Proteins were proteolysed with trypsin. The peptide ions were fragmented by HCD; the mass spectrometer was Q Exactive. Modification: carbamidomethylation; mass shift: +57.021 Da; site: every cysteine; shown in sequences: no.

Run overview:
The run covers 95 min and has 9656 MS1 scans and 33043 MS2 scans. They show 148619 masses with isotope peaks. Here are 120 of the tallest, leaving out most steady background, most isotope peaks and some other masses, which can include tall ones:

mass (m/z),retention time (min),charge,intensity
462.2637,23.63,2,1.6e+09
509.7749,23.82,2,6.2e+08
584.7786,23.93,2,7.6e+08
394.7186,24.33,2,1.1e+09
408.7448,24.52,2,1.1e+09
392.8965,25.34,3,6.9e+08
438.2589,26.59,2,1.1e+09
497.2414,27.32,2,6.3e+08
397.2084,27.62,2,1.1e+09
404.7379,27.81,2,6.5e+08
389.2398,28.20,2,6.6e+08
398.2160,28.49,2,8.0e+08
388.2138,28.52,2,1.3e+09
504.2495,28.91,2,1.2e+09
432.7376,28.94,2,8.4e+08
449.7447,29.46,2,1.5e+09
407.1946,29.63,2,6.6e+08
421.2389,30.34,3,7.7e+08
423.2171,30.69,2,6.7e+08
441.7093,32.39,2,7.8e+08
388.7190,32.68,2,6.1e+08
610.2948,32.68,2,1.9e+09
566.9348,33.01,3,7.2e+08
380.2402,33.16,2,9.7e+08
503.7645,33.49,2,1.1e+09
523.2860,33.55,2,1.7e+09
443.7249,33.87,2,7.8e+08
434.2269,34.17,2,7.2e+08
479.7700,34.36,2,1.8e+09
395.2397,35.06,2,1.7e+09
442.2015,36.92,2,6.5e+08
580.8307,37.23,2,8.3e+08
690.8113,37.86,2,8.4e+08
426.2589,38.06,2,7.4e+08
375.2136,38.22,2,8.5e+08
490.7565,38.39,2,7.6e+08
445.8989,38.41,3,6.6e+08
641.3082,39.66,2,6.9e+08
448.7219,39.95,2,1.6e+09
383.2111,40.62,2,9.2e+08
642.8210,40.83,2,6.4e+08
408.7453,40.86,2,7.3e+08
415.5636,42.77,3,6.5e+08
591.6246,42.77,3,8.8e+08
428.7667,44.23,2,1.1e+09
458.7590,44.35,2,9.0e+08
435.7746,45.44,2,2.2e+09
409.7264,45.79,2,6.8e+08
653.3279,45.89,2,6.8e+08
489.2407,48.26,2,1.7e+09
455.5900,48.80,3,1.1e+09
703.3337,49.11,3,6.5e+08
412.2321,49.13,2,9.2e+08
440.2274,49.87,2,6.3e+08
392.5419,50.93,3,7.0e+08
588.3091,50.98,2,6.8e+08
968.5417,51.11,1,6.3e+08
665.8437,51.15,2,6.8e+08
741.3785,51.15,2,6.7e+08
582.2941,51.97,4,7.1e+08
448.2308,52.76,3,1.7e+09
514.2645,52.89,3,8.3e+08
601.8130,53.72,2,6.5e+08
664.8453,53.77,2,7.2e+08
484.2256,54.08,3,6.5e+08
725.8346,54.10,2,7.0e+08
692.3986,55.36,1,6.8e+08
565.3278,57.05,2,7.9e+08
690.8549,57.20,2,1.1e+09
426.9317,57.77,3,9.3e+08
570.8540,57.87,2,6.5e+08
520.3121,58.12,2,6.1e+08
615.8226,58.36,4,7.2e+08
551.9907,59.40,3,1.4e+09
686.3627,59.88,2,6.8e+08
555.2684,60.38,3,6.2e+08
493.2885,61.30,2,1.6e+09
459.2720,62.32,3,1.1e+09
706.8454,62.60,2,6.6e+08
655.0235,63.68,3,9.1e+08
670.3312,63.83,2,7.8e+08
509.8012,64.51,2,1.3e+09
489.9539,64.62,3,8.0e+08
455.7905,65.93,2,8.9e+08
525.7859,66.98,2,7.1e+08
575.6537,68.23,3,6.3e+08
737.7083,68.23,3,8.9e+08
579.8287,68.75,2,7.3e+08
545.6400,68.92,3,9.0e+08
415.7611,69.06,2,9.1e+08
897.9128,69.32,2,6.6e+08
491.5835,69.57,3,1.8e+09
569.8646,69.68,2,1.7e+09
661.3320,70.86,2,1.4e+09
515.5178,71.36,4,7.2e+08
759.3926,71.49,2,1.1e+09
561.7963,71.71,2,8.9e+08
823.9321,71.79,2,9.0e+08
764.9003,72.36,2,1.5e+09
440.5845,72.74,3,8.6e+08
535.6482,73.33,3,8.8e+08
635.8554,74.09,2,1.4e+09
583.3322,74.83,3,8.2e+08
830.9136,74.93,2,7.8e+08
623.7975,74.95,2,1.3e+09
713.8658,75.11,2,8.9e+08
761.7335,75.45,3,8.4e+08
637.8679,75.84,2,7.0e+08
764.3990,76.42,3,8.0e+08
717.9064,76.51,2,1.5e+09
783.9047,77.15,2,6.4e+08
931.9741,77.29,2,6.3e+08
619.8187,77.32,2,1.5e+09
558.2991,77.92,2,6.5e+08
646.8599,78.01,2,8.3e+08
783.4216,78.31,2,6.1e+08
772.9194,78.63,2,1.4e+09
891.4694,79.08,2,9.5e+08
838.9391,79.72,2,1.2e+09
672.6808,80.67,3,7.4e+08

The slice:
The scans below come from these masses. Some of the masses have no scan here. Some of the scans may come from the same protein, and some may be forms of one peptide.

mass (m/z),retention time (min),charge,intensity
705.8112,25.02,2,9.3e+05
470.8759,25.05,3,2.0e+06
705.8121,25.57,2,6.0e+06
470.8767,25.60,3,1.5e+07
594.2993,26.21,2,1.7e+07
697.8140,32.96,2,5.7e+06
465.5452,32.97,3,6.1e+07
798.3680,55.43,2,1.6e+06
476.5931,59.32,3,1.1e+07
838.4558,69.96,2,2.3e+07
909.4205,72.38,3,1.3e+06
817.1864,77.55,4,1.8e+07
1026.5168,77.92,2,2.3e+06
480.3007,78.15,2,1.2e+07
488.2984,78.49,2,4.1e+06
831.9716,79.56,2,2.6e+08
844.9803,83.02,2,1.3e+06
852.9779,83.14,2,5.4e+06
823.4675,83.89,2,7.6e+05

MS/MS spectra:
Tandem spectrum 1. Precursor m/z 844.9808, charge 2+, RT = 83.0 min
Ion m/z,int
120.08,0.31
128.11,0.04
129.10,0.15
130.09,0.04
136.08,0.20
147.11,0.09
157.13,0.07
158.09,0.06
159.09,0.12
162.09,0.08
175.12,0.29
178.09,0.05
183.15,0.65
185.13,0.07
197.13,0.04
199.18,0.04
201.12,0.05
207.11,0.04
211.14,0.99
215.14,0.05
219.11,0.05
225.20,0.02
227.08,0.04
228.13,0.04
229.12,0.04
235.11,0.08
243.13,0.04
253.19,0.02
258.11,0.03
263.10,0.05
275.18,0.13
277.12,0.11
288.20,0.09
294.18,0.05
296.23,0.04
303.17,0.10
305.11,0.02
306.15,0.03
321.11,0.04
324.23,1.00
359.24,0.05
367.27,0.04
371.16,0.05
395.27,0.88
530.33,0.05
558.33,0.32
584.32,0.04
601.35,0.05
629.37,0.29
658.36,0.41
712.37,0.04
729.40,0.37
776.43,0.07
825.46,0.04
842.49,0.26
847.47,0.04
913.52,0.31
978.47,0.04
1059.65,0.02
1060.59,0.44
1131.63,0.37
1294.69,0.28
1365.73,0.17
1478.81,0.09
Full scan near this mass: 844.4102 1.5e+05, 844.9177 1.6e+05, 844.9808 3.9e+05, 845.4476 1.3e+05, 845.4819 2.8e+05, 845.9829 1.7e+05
Ranked matches: {"[Delta:H(2)C(2)]-ALLAYAFALAGNQALR": "high, 90%"}
Peak labels: 120.08 = immonium F; 136.08 = immonium Y; 157.13 = int LA-CO; 158.09 = y1-NH3; 175.12 = y1; 183.15 = a2; 185.13 = int LA; 207.11 = int AY-CO; 211.14 = b2; 219.11 = int AF; 235.11 = int AY; 288.20 = y2; 296.23 = a3; 306.15 = int AYA; 324.23 = b3; 359.24 = y3; 367.27 = a4; 395.27 = b4; 530.33 = a5; 558.33 = b5; 584.32 = y5-NH3; 601.35 = y5; 629.37 = b6; 658.36 = y6; 712.37 = y7-NH3; 729.40 = y7; 776.43 = b7; 825.46 = y8-NH3; 842.49 = y8; 847.47 = b8; 913.52 = y9; 1060.59 = y10; 1131.63 = y11; 1294.69 = y12; 1365.73 = y13; 1478.81 = y14

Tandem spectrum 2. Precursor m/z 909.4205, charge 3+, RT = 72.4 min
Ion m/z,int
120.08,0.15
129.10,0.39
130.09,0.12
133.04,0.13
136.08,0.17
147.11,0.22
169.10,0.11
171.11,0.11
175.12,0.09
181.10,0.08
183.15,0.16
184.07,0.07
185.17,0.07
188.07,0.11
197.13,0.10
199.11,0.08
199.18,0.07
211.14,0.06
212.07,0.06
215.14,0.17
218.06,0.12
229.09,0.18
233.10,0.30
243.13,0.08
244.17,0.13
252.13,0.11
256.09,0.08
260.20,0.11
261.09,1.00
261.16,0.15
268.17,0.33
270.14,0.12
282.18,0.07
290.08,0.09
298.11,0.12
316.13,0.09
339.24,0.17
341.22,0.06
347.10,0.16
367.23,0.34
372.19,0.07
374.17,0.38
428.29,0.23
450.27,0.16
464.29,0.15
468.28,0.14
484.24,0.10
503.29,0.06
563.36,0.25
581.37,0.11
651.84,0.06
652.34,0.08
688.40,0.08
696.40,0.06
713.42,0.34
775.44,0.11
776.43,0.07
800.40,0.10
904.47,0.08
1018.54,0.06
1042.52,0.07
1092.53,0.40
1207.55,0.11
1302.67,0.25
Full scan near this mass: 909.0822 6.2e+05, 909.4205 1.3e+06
Ranked matches: {"MELLGCEVN[Deamidated]GCSAPLGMESGKIENK picked at isotope +2": "high, 90%"}
Peak labels: 129.10 = y1-H2O; 130.09 = y1-NH3; 133.04 = immonium C(cam); 147.11 = y1; 233.10 = a2; 261.09 = b2; 261.16 = y2; 268.17 = int PLG; 282.18 = int APL; 347.10 = int GCE; 372.19 = y3-H2O; 374.17 = b3; 503.29 = y4; 651.84 = y12++; 652.34 = y12++ isotope; 688.40 = y6; 775.44 = y7; 904.47 = y8; 1092.53 = y10; 1302.67 = y12

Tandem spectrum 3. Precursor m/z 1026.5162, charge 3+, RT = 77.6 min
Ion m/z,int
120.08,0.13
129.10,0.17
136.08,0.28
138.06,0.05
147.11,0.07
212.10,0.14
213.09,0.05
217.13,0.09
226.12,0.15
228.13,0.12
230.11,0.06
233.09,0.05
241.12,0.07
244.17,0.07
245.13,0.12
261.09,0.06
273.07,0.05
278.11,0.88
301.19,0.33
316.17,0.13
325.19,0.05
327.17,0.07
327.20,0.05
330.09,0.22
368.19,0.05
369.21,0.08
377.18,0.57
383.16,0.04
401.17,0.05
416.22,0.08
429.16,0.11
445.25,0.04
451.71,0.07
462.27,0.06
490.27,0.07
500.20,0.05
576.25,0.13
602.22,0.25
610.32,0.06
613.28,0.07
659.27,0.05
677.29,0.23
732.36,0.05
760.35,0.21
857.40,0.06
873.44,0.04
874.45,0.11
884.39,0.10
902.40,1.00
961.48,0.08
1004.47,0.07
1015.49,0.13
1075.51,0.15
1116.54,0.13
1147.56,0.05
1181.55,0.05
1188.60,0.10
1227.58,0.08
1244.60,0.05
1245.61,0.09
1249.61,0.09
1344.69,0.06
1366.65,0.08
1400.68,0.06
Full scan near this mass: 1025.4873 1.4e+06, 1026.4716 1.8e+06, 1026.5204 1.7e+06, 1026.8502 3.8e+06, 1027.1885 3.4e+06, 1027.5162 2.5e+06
Ranked matches: {"YNVLPE[Methyl]KEDFPFALGVQTLPQTCDGPK": "low, 40%", "YNVLPEKE[Methyl]DFPFALGVQTLPQTCDGPK": "low, 40%", "YNVLPEKED[Methyl]FPFALGVQTLPQTCDGPK": "very low, 5%"}
Too few site-determining ions to place the modification firmly.
Peak labels, assuming the first: 120.08 = immonium F; 129.10 = y1-H2O; 136.08 = immonium Y; 147.11 = y1; 212.10 = int QT-H2O; 217.13 = int FP-CO; 226.12 = int PQ; 228.13 = int VQ; 230.11 = int QT; 241.12 = int PE[Methyl]; 244.17 = y2; 245.13 = int FP; 261.09 = b2-NH3; 278.11 = b2; 301.19 = y3; 316.17 = int PFA; 327.17 = int PQT; 327.20 = int NVL; 369.21 = int PE[Methyl]K; 377.18 = b3; 416.22 = y4; 451.71 = y8++; 490.27 = b4; 576.25 = y5; 602.22 = int PQTCD; 613.28 = int PE[Methyl]KED; 677.29 = y6; 760.35 = int PE[Methyl]KEDF; 884.39 = y8-H2O; 902.40 = y8; 1015.49 = y9; 1116.54 = y10; 1227.58 = y11-NH3; 1244.60 = y11; 1249.61 = b10; 1400.68 = y13

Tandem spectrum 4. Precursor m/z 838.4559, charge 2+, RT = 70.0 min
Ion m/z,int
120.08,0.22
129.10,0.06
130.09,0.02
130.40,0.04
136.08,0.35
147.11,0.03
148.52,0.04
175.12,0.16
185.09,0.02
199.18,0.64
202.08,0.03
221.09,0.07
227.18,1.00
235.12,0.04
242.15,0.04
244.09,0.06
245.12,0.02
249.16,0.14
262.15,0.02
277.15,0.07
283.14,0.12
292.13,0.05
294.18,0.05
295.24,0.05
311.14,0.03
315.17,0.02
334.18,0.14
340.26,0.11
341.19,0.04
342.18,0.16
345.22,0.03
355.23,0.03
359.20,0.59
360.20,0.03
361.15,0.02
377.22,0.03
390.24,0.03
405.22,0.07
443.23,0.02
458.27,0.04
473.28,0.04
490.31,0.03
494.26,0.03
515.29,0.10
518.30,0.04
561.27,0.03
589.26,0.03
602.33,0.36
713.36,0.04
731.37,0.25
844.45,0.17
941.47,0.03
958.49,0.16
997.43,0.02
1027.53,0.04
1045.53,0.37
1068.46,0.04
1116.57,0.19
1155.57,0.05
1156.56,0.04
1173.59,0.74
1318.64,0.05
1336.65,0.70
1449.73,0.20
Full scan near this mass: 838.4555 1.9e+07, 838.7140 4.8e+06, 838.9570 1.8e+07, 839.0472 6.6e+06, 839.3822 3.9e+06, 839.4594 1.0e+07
Ranked matches: {"LLIYGASNLESGVPSR": "very high, 99%"}
Peak labels: 136.08 = immonium Y; 175.12 = y1; 185.09 = int PS; 199.18 = a2; 202.08 = int SN; 221.09 = int YG; 227.18 = b2; 245.12 = y2-NH3; 249.16 = int IY-CO; 262.15 = y2; 277.15 = int IY; 292.13 = int YGA; 315.17 = int SNL; 334.18 = int IYG; 340.26 = b3; 341.19 = y3-H2O; 342.18 = y3-NH3; 359.20 = y3; 390.24 = int LIY; 405.22 = int IYGA; 458.27 = y4; 515.29 = y5; 602.33 = y6; 713.36 = y7-H2O; 731.37 = y7; 844.45 = y8; 941.47 = y9-NH3; 958.49 = y9; 1027.53 = y10-H2O; 1045.53 = y10; 1116.57 = y11; 1155.57 = y12-H2O; 1156.56 = y12-NH3; 1173.59 = y12; 1318.64 = y13-H2O; 1336.65 = y13; 1449.73 = y14

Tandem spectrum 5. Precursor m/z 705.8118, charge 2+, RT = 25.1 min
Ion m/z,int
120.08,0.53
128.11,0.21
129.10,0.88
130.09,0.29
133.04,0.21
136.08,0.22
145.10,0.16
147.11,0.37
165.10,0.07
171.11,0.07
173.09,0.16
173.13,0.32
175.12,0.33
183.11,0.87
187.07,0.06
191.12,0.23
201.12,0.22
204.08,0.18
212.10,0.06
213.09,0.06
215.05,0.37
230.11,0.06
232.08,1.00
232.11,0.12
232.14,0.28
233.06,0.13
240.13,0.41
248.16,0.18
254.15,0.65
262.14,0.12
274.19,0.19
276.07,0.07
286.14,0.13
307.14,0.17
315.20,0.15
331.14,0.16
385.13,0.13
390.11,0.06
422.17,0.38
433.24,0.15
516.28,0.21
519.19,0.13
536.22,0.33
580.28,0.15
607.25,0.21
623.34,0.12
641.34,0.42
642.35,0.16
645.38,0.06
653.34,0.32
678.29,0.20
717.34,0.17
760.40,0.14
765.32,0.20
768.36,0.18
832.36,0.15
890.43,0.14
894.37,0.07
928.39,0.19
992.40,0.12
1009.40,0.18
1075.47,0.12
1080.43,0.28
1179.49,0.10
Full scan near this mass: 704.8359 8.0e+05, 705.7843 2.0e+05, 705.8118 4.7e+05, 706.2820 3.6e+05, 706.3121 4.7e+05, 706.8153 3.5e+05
Ranked matches: {"VTAFCDHM[Oxidation]ANTK": "very high, 99%"}
Peak labels: 120.08 = immonium F; 129.10 = y1-H2O; 130.09 = y1-NH3; 133.04 = immonium C(cam); 147.11 = y1; 173.13 = a2; 183.11 = b2-H2O; 201.12 = b2; 248.16 = y2; 254.15 = b3-H2O; 433.24 = y4; 516.28 = y5-CH4SO; 580.28 = y5; 653.34 = y6-CH4SO; 717.34 = y6; 768.36 = y7-CH4SO; 832.36 = y7; 928.39 = y8-CH4SO; 992.40 = y8; 1075.47 = y9-CH4SO

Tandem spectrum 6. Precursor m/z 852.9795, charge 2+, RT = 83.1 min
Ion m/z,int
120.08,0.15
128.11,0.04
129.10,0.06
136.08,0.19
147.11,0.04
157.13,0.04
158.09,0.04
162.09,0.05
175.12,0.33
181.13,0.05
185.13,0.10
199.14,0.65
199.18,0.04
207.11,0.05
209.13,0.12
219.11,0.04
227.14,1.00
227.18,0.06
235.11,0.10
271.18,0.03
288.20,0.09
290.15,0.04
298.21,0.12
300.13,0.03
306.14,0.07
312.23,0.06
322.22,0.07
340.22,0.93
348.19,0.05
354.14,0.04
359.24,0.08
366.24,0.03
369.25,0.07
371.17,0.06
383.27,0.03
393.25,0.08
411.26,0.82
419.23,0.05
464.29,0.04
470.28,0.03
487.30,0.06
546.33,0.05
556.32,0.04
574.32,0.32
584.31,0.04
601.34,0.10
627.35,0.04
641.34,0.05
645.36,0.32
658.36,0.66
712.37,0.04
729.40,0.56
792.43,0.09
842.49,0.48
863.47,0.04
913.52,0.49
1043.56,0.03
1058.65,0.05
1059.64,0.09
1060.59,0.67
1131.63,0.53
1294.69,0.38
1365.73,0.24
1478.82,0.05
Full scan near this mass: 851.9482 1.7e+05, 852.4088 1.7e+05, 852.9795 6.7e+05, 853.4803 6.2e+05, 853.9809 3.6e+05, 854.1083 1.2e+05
Compared with scan 1, this peptide measures about 16.00 Da heavier. Recurring here: scan 1's y7, y8, y9, y10, y11, y12, y13 and y14. Moved by the same mass: that scan's b2 to 227.14, b3 to 340.22, b4 to 411.26, b5 to 574.32, b6 to 645.36.
Ranked matches: {"[Acetyl]-ALLAYAFALAGNQALR": "moderate, 80%"}
Peak labels: 120.08 = immonium F; 136.08 = immonium Y; 157.13 = int LA-CO; 158.09 = y1-NH3; 175.12 = y1; 185.13 = int LA; 199.14 = a2; 199.18 = int LL-CO; 207.11 = int AY-CO; 209.13 = b2-H2O; 219.11 = int AF; 227.14 = b2; 227.18 = int LL; 235.11 = int AY; 271.18 = y2-NH3; 288.20 = y2; 290.15 = int AFA; 298.21 = int LLA; 300.13 = int GNQ; 306.14 = int AYA; 312.23 = a3; 322.22 = b3-H2O; 340.22 = b3; 348.19 = int LAY; 359.24 = y3; 371.17 = int AGNQ; 383.27 = a4; 393.25 = b4-H2O; 411.26 = b4; 419.23 = int LAYA; 470.28 = y4-NH3; 487.30 = y4; 546.33 = a5; 556.32 = b5-H2O; 574.32 = b5; 584.31 = y5-NH3; 601.34 = y5; 627.35 = b6-H2O; 641.34 = y6-NH3; 645.36 = b6; 658.36 = y6; 712.37 = y7-NH3; 729.40 = y7; 792.43 = b7; 842.49 = y8; 863.47 = b8; 913.52 = y9; 1043.56 = y10-NH3; 1060.59 = y10; 1131.63 = y11; 1294.69 = y12; 1365.73 = y13; 1478.82 = y14

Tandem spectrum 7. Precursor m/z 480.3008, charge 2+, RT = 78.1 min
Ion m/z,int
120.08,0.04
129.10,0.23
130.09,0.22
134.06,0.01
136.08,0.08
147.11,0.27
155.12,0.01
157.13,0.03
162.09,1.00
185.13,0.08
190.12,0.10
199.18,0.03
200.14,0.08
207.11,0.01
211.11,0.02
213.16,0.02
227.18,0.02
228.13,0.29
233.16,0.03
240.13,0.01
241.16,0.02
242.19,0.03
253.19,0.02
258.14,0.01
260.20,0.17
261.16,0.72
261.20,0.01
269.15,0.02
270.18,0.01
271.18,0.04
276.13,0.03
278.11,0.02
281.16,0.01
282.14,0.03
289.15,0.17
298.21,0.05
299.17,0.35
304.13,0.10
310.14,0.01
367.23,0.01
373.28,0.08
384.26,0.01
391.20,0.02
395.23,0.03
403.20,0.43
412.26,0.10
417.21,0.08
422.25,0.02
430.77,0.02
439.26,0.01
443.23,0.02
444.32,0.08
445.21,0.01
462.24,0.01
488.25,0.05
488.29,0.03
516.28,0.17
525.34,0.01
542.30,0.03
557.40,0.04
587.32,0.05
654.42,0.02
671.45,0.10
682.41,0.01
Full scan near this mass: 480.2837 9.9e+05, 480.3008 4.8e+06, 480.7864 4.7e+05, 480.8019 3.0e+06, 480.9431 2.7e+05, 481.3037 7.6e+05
Ranked matches: {"[Delta:H(2)C(2)]-VYNLALLK": "high, 90%"}
Peak labels: 129.10 = y1-H2O; 130.09 = y1-NH3; 136.08 = immonium Y; 147.11 = y1; 157.13 = int LA-CO; 185.13 = int LA; 199.18 = int LL-CO; 200.14 = int NL-CO; 227.18 = int LL; 228.13 = int NL; 242.19 = y2-H2O; 260.20 = y2; 261.16 = a2; 278.11 = int YN; 289.15 = b2; 298.21 = int LAL; 299.17 = int NLA; 373.28 = y3; 391.20 = int YNL; 403.20 = b3; 412.26 = int NLAL; 444.32 = y4; 462.24 = int YNLA; 488.29 = a4; 516.28 = b4; 557.40 = y5; 587.32 = b5; 654.42 = y6-NH3; 671.45 = y6

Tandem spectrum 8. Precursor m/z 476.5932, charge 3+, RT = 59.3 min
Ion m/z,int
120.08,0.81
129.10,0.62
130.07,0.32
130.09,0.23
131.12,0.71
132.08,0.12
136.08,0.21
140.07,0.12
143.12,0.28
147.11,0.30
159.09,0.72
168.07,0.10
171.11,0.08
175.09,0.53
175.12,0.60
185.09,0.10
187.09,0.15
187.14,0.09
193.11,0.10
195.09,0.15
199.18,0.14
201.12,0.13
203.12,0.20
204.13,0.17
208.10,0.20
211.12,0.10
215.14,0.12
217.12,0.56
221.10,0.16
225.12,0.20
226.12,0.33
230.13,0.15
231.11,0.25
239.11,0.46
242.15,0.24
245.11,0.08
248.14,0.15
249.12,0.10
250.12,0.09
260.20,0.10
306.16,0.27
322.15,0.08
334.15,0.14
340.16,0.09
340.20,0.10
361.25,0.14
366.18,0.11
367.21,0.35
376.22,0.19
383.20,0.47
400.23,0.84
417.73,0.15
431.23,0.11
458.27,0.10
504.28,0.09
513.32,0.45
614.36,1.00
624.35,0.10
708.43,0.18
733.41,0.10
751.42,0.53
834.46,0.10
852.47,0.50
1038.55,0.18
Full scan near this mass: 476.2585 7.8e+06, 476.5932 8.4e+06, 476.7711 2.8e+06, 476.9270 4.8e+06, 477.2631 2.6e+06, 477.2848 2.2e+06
Ranked matches: {"LQFWTHTLPQR picked at isotope +1": "very high, 99%"}
Peak labels: 120.08 = immonium F; 159.09 = immonium W; 175.12 = y1; 187.14 = int TL-CO; 211.12 = int TH-CO; 215.14 = int TL; 221.10 = int TH-H2O; 225.12 = b2-NH3; 226.12 = int PQ; 239.11 = int TH; 242.15 = b2; 306.16 = int FW-CO; 322.15 = int THT-H2O; 334.15 = int FW; 340.16 = int THT; 367.21 = y6-H2O++; 376.22 = y6++; 383.20 = y3-NH3; 400.23 = y3; 417.73 = y7-H2O++; 513.32 = y4; 614.36 = y5; 733.41 = y6-H2O; 751.42 = y6; 834.46 = y7-H2O; 852.47 = y7; 1038.55 = y8

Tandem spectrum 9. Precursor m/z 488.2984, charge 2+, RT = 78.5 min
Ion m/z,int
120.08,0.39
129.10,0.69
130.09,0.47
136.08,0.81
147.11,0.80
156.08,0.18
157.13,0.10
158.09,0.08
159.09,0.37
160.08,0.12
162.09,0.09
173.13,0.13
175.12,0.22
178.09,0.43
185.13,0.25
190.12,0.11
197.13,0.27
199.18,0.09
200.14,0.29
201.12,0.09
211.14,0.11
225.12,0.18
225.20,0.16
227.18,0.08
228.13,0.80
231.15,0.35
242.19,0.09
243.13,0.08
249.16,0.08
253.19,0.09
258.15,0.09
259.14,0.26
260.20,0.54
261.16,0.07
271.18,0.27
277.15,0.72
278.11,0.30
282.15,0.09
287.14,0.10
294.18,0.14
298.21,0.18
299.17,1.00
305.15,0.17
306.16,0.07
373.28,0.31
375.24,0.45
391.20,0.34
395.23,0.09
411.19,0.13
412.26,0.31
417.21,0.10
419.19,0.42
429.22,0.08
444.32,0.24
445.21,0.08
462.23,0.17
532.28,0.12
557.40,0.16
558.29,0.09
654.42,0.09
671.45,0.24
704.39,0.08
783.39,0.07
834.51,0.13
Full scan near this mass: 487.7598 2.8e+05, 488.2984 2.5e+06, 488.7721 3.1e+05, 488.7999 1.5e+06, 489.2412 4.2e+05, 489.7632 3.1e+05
Relative to scan 7, this peptide measures about 16.00 Da heavier. The peaks in common include scan 7's y1, y2, y3, y4, y5 and y6. Moved by the same mass: scan 7's b2 to 305.15, b3 to 419.19, b4 to 532.28.
Ranked matches: {"[Acetyl]-VYNLALLK": "high, 90%"}
Peak labels: 129.10 = y1-H2O; 130.09 = y1-NH3; 136.08 = immonium Y; 147.11 = y1; 242.19 = y2-H2O; 260.20 = y2; 277.15 = a2; 287.14 = b2-H2O; 298.21 = int LAL; 299.17 = int NLA; 305.15 = b2; 373.28 = y3; 391.20 = a3; 412.26 = int NLAL; 419.19 = b3; 444.32 = y4; 462.23 = int YNLA; 532.28 = b4; 557.40 = y5; 654.42 = y6-NH3; 671.45 = y6; 834.51 = y7

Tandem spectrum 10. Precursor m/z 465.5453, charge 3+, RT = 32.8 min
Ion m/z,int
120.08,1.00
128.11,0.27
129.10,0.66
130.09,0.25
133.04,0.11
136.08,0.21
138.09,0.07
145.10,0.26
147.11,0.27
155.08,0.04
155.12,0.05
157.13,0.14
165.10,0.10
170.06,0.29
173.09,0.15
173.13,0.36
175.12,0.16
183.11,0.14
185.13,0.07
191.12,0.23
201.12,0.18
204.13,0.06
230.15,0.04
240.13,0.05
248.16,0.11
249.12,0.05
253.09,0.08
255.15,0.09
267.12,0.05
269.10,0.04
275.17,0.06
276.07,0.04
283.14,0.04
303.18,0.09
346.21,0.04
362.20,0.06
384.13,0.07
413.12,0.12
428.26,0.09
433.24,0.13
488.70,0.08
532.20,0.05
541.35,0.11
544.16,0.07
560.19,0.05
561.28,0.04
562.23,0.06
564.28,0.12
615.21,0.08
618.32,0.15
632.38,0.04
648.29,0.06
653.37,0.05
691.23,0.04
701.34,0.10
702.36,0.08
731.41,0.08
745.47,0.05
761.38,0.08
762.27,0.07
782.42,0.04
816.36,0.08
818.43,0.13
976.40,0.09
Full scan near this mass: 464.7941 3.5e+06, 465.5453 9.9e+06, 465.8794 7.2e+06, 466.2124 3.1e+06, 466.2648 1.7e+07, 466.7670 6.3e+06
Compared with scan 5, the neutral mass is about 15.99 Da lighter. Recurring here: scan 5's b2, y1, y2 and y4. Moved by the same mass: scan 5's y5 to 564.28, y6 to 701.34, y7 to 816.36, y8 to 976.40.
Ranked matches: {"VTAFCDHMANTK": "very high, 99%"}
Peak labels: 120.08 = immonium F; 129.10 = y1-H2O; 130.09 = y1-NH3; 133.04 = immonium C(cam); 147.11 = y1; 173.09 = y3-NH3++; 173.13 = a2; 183.11 = b2-H2O; 201.12 = b2; 230.15 = y2-H2O; 248.16 = y2; 362.20 = y3; 384.13 = int DHM; 413.12 = int CDH; 433.24 = y4; 488.70 = y8++; 544.16 = int CDHM; 560.19 = int FCDH; 562.23 = y9++; 564.28 = y5; 701.34 = y6; 816.36 = y7; 976.40 = y8
Likely co-fragmented peptide: ISLGTNAAGK, charge 2, m/z 466.26; its peaks: 204.13 = y2; 275.17 = y3; 346.21 = y4; 618.32 = y7; 731.41 = y8; 818.43 = y9

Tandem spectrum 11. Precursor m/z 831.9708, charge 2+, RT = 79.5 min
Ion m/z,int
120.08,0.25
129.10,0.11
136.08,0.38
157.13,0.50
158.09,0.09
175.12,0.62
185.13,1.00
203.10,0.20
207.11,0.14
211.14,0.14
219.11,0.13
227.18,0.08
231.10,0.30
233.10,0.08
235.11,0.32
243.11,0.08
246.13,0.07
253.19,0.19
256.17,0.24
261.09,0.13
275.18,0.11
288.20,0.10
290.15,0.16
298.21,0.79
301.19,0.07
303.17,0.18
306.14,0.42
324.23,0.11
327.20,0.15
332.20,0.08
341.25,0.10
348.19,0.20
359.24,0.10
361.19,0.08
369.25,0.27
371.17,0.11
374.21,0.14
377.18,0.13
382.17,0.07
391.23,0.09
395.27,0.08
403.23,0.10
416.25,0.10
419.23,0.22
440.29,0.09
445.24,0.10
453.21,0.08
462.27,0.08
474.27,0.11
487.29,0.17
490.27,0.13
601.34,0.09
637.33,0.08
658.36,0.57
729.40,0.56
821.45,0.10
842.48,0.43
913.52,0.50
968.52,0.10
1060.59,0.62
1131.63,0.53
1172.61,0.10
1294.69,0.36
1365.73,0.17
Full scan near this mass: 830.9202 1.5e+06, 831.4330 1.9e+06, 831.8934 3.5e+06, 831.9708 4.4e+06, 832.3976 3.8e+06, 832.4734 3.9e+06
Against scan 1, this peptide measures about 26.02 Da lighter. Recurring here: that scan's y6, y7, y8, y9, y10, y11, y12 and y13. Shifted by that mass: scan 1's b2 to 185.13, b3 to 298.21, b4 to 369.25, b8 to 821.45.
Ranked matches: {"ALLAYAFALAGNQALR": "very high, 99%"}
Peak labels: 120.08 = immonium F; 136.08 = immonium Y; 157.13 = a2; 158.09 = y1-NH3; 175.12 = y1; 185.13 = b2; 207.11 = int AY-CO; 219.11 = int AF; 227.18 = int LL; 235.11 = int AY; 243.11 = int NQ; 256.17 = int ALA; 288.20 = y2; 290.15 = int AFA; 298.21 = b3; 306.14 = int AYA; 332.20 = int FAL; 341.25 = a4; 348.19 = int LAY; 359.24 = y3; 369.25 = b4; 371.17 = int AGNQ; 382.17 = int YAF; 403.23 = int AFAL; 419.23 = int LAYA; 453.21 = int AYAF; 487.29 = y4; 601.34 = y5; 658.36 = y6; 729.40 = y7; 821.45 = b8; 842.48 = y8; 913.52 = y9; 1060.59 = y10; 1131.63 = y11; 1294.69 = y12; 1365.73 = y13

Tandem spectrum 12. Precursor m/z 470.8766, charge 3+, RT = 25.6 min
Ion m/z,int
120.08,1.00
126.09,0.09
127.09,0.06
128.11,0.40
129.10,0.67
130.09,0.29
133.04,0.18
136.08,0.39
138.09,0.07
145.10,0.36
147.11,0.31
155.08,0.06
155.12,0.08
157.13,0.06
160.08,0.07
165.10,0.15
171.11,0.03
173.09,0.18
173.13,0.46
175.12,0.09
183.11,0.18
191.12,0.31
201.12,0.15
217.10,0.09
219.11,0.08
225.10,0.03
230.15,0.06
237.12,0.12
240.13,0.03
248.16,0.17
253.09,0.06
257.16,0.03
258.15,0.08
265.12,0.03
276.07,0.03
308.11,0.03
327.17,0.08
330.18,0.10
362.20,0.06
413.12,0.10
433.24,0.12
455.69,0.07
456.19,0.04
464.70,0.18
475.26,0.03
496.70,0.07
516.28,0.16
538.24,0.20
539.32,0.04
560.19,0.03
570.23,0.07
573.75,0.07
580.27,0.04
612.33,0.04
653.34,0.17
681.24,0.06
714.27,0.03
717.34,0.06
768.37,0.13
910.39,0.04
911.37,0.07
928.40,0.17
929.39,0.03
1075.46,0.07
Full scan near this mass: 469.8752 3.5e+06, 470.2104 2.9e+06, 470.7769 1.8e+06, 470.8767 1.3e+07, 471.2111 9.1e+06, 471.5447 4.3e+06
The same neutral mass as scan 5, at another charge and at about the same time. The peaks in common include scan 5's b2, y1, y2, y4, y5 and y6.
Ranked matches: {"VTAFCDHM[Oxidation]ANTK": "very high, 99%"}
Peak labels: 120.08 = immonium F; 129.10 = y1-H2O; 130.09 = y1-NH3; 133.04 = immonium C(cam); 147.11 = y1; 173.09 = y3-NH3++; 173.13 = a2; 183.11 = b2-H2O; 201.12 = b2; 230.15 = y2-H2O; 248.16 = y2; 362.20 = y3; 413.12 = int CDH; 433.24 = y4; 464.70 = y8-CH4SO++; 496.70 = y8++; 516.28 = y5-CH4SO; 538.24 = y9-CH4SO++; 560.19 = int FCDH; 570.23 = y9++; 580.27 = y5; 653.34 = y6-CH4SO; 717.34 = y6; 768.37 = y7-CH4SO; 928.40 = y8-CH4SO; 1075.46 = y9-CH4SO

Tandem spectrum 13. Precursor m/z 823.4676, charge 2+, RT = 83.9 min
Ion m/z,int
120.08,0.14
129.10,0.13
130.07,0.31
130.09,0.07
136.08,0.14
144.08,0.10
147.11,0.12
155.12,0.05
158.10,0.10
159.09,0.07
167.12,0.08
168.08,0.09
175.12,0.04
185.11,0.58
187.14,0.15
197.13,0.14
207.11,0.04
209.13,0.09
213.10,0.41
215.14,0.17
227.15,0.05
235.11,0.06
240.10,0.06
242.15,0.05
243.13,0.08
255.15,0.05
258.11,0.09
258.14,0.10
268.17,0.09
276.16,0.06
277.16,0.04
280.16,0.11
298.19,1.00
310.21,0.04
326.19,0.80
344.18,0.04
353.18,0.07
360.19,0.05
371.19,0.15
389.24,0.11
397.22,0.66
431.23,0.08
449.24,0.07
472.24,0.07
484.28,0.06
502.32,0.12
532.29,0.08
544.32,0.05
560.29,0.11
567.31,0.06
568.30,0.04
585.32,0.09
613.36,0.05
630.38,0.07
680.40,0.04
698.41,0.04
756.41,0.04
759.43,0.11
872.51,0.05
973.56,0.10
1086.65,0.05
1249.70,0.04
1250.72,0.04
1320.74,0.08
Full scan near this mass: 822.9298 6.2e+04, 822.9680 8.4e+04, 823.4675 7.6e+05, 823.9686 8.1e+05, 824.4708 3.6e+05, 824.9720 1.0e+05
Ranked matches: {"[Delta:H(2)C(2)]-LWAYLTIEQLLEK": "high, 85%"}
Peak labels: 129.10 = y1-H2O; 130.09 = y1-NH3; 136.08 = immonium Y; 147.11 = y1; 159.09 = immonium W; 187.14 = int LT-CO; 197.13 = int LT-H2O; 207.11 = int AY-CO; 215.14 = int LT; 235.11 = int AY; 240.10 = int EQ-H2O; 242.15 = int QL; 243.13 = int IE; 258.11 = int EQ; 258.14 = y2-H2O; 276.16 = y2; 277.16 = int YL; 298.19 = a2; 326.19 = b2; 344.18 = int TIE; 353.18 = int IEQ-H2O; 371.19 = int IEQ; 389.24 = y3; 397.22 = b3; 449.24 = int AYLT; 472.24 = int TIEQ; 484.28 = int IEQL; 502.32 = y4; 532.29 = a4; 560.29 = b4; 613.36 = y5-NH3; 630.38 = y5; 756.41 = b6-H2O; 759.43 = y6; 872.51 = y7; 973.56 = y8; 1086.65 = y9; 1249.70 = y10; 1320.74 = y11

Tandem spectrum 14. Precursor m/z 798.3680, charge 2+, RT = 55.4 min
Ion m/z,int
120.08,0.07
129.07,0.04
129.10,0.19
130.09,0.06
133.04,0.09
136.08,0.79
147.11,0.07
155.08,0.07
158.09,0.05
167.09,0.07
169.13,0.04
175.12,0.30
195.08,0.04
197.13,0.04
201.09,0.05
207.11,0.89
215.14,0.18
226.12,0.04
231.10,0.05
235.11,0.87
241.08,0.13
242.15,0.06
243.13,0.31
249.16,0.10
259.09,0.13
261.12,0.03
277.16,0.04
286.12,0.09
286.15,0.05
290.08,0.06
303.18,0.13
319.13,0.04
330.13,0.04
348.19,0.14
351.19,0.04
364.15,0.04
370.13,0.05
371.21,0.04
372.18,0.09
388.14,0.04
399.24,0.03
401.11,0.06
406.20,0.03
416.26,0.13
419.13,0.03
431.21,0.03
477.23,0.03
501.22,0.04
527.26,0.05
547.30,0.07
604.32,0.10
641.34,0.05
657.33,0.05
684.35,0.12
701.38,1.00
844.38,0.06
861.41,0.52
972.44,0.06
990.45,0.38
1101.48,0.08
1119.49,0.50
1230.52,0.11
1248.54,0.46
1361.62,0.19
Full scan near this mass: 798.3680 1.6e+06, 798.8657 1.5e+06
Ranked matches: {"AYLEEECPGMLQR": "very high, 99%"}
Peak labels: 133.04 = immonium C(cam); 136.08 = immonium Y; 155.08 = int PG; 158.09 = y1-NH3; 175.12 = y1; 207.11 = a2; 215.14 = int LE-CO; 231.10 = int EE-CO; 235.11 = b2; 241.08 = int EE-H2O; 242.15 = int LQ; 243.13 = int LE; 249.16 = int YL-CO; 259.09 = int EE; 277.16 = int YL; 286.12 = int PGM; 286.15 = y2-NH3; 290.08 = int EC; 303.18 = y2; 348.19 = b3; 351.19 = y6++; 370.13 = int EEE-H2O; 372.18 = int LEE; 388.14 = int EEE; 399.24 = y3-NH3; 401.11 = int EEC-H2O; 406.20 = int YLE; 416.26 = y3; 419.13 = int EEC; 431.21 = y7++; 477.23 = b4; 501.22 = int LEEE; 527.26 = int PGMLQ; 547.30 = y4; 604.32 = y5; 684.35 = y6-NH3; 701.38 = y6; 844.38 = y7-NH3; 861.41 = y7; 972.44 = y8-H2O; 990.45 = y8; 1101.48 = y9-H2O; 1119.49 = y9; 1230.52 = y10-H2O; 1248.54 = y10; 1361.62 = y11

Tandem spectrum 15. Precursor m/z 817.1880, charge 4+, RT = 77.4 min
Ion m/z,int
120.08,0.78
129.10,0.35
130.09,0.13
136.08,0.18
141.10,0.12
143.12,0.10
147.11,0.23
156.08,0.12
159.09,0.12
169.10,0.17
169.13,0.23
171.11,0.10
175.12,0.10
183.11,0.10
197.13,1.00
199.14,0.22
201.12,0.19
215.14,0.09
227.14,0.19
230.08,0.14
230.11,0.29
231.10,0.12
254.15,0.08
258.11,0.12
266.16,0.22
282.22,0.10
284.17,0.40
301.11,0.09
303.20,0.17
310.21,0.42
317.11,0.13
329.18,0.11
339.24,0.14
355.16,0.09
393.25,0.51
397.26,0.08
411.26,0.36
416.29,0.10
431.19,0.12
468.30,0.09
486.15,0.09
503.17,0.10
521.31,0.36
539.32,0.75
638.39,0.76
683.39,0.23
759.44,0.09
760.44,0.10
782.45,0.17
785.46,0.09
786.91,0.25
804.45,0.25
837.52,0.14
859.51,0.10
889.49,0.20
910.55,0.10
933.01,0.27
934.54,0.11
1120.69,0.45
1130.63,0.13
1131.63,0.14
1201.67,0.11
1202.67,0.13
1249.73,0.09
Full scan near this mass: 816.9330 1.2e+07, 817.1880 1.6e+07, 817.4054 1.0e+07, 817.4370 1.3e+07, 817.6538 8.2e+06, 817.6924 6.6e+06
Ranked matches: unknown

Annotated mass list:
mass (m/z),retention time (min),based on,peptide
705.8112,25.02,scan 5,VTAFCDHM[Oxidation]ANTK
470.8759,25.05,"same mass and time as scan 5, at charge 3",VTAFCDHM[Oxidation]ANTK
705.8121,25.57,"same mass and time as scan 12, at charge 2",VTAFCDHM[Oxidation]ANTK
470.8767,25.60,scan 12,VTAFCDHM[Oxidation]ANTK
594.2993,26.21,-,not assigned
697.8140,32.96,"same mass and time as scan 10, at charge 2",VTAFCDHMANTK
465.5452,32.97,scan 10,VTAFCDHMANTK
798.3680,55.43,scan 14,AYLEEECPGMLQR
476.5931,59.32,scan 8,LQFWTHTLPQR picked at isotope +1
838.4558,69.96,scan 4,LLIYGASNLESGVPSR
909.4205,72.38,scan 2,MELLGCEVN[Deamidated]GCSAPLGMESGKIENK picked at isotope +2
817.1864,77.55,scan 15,not assigned
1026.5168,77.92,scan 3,YNVLPE[Methyl]KEDFPFALGVQTLPQTCDGPK (site uncertain)
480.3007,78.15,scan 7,[Delta:H(2)C(2)]-VYNLALLK
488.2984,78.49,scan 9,[Acetyl]-VYNLALLK
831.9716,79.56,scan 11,ALLAYAFALAGNQALR
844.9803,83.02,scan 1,[Delta:H(2)C(2)]-ALLAYAFALAGNQALR
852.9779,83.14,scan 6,[Acetyl]-ALLAYAFALAGNQALR (uncertain)
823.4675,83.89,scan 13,[Delta:H(2)C(2)]-LWAYLTIEQLLEK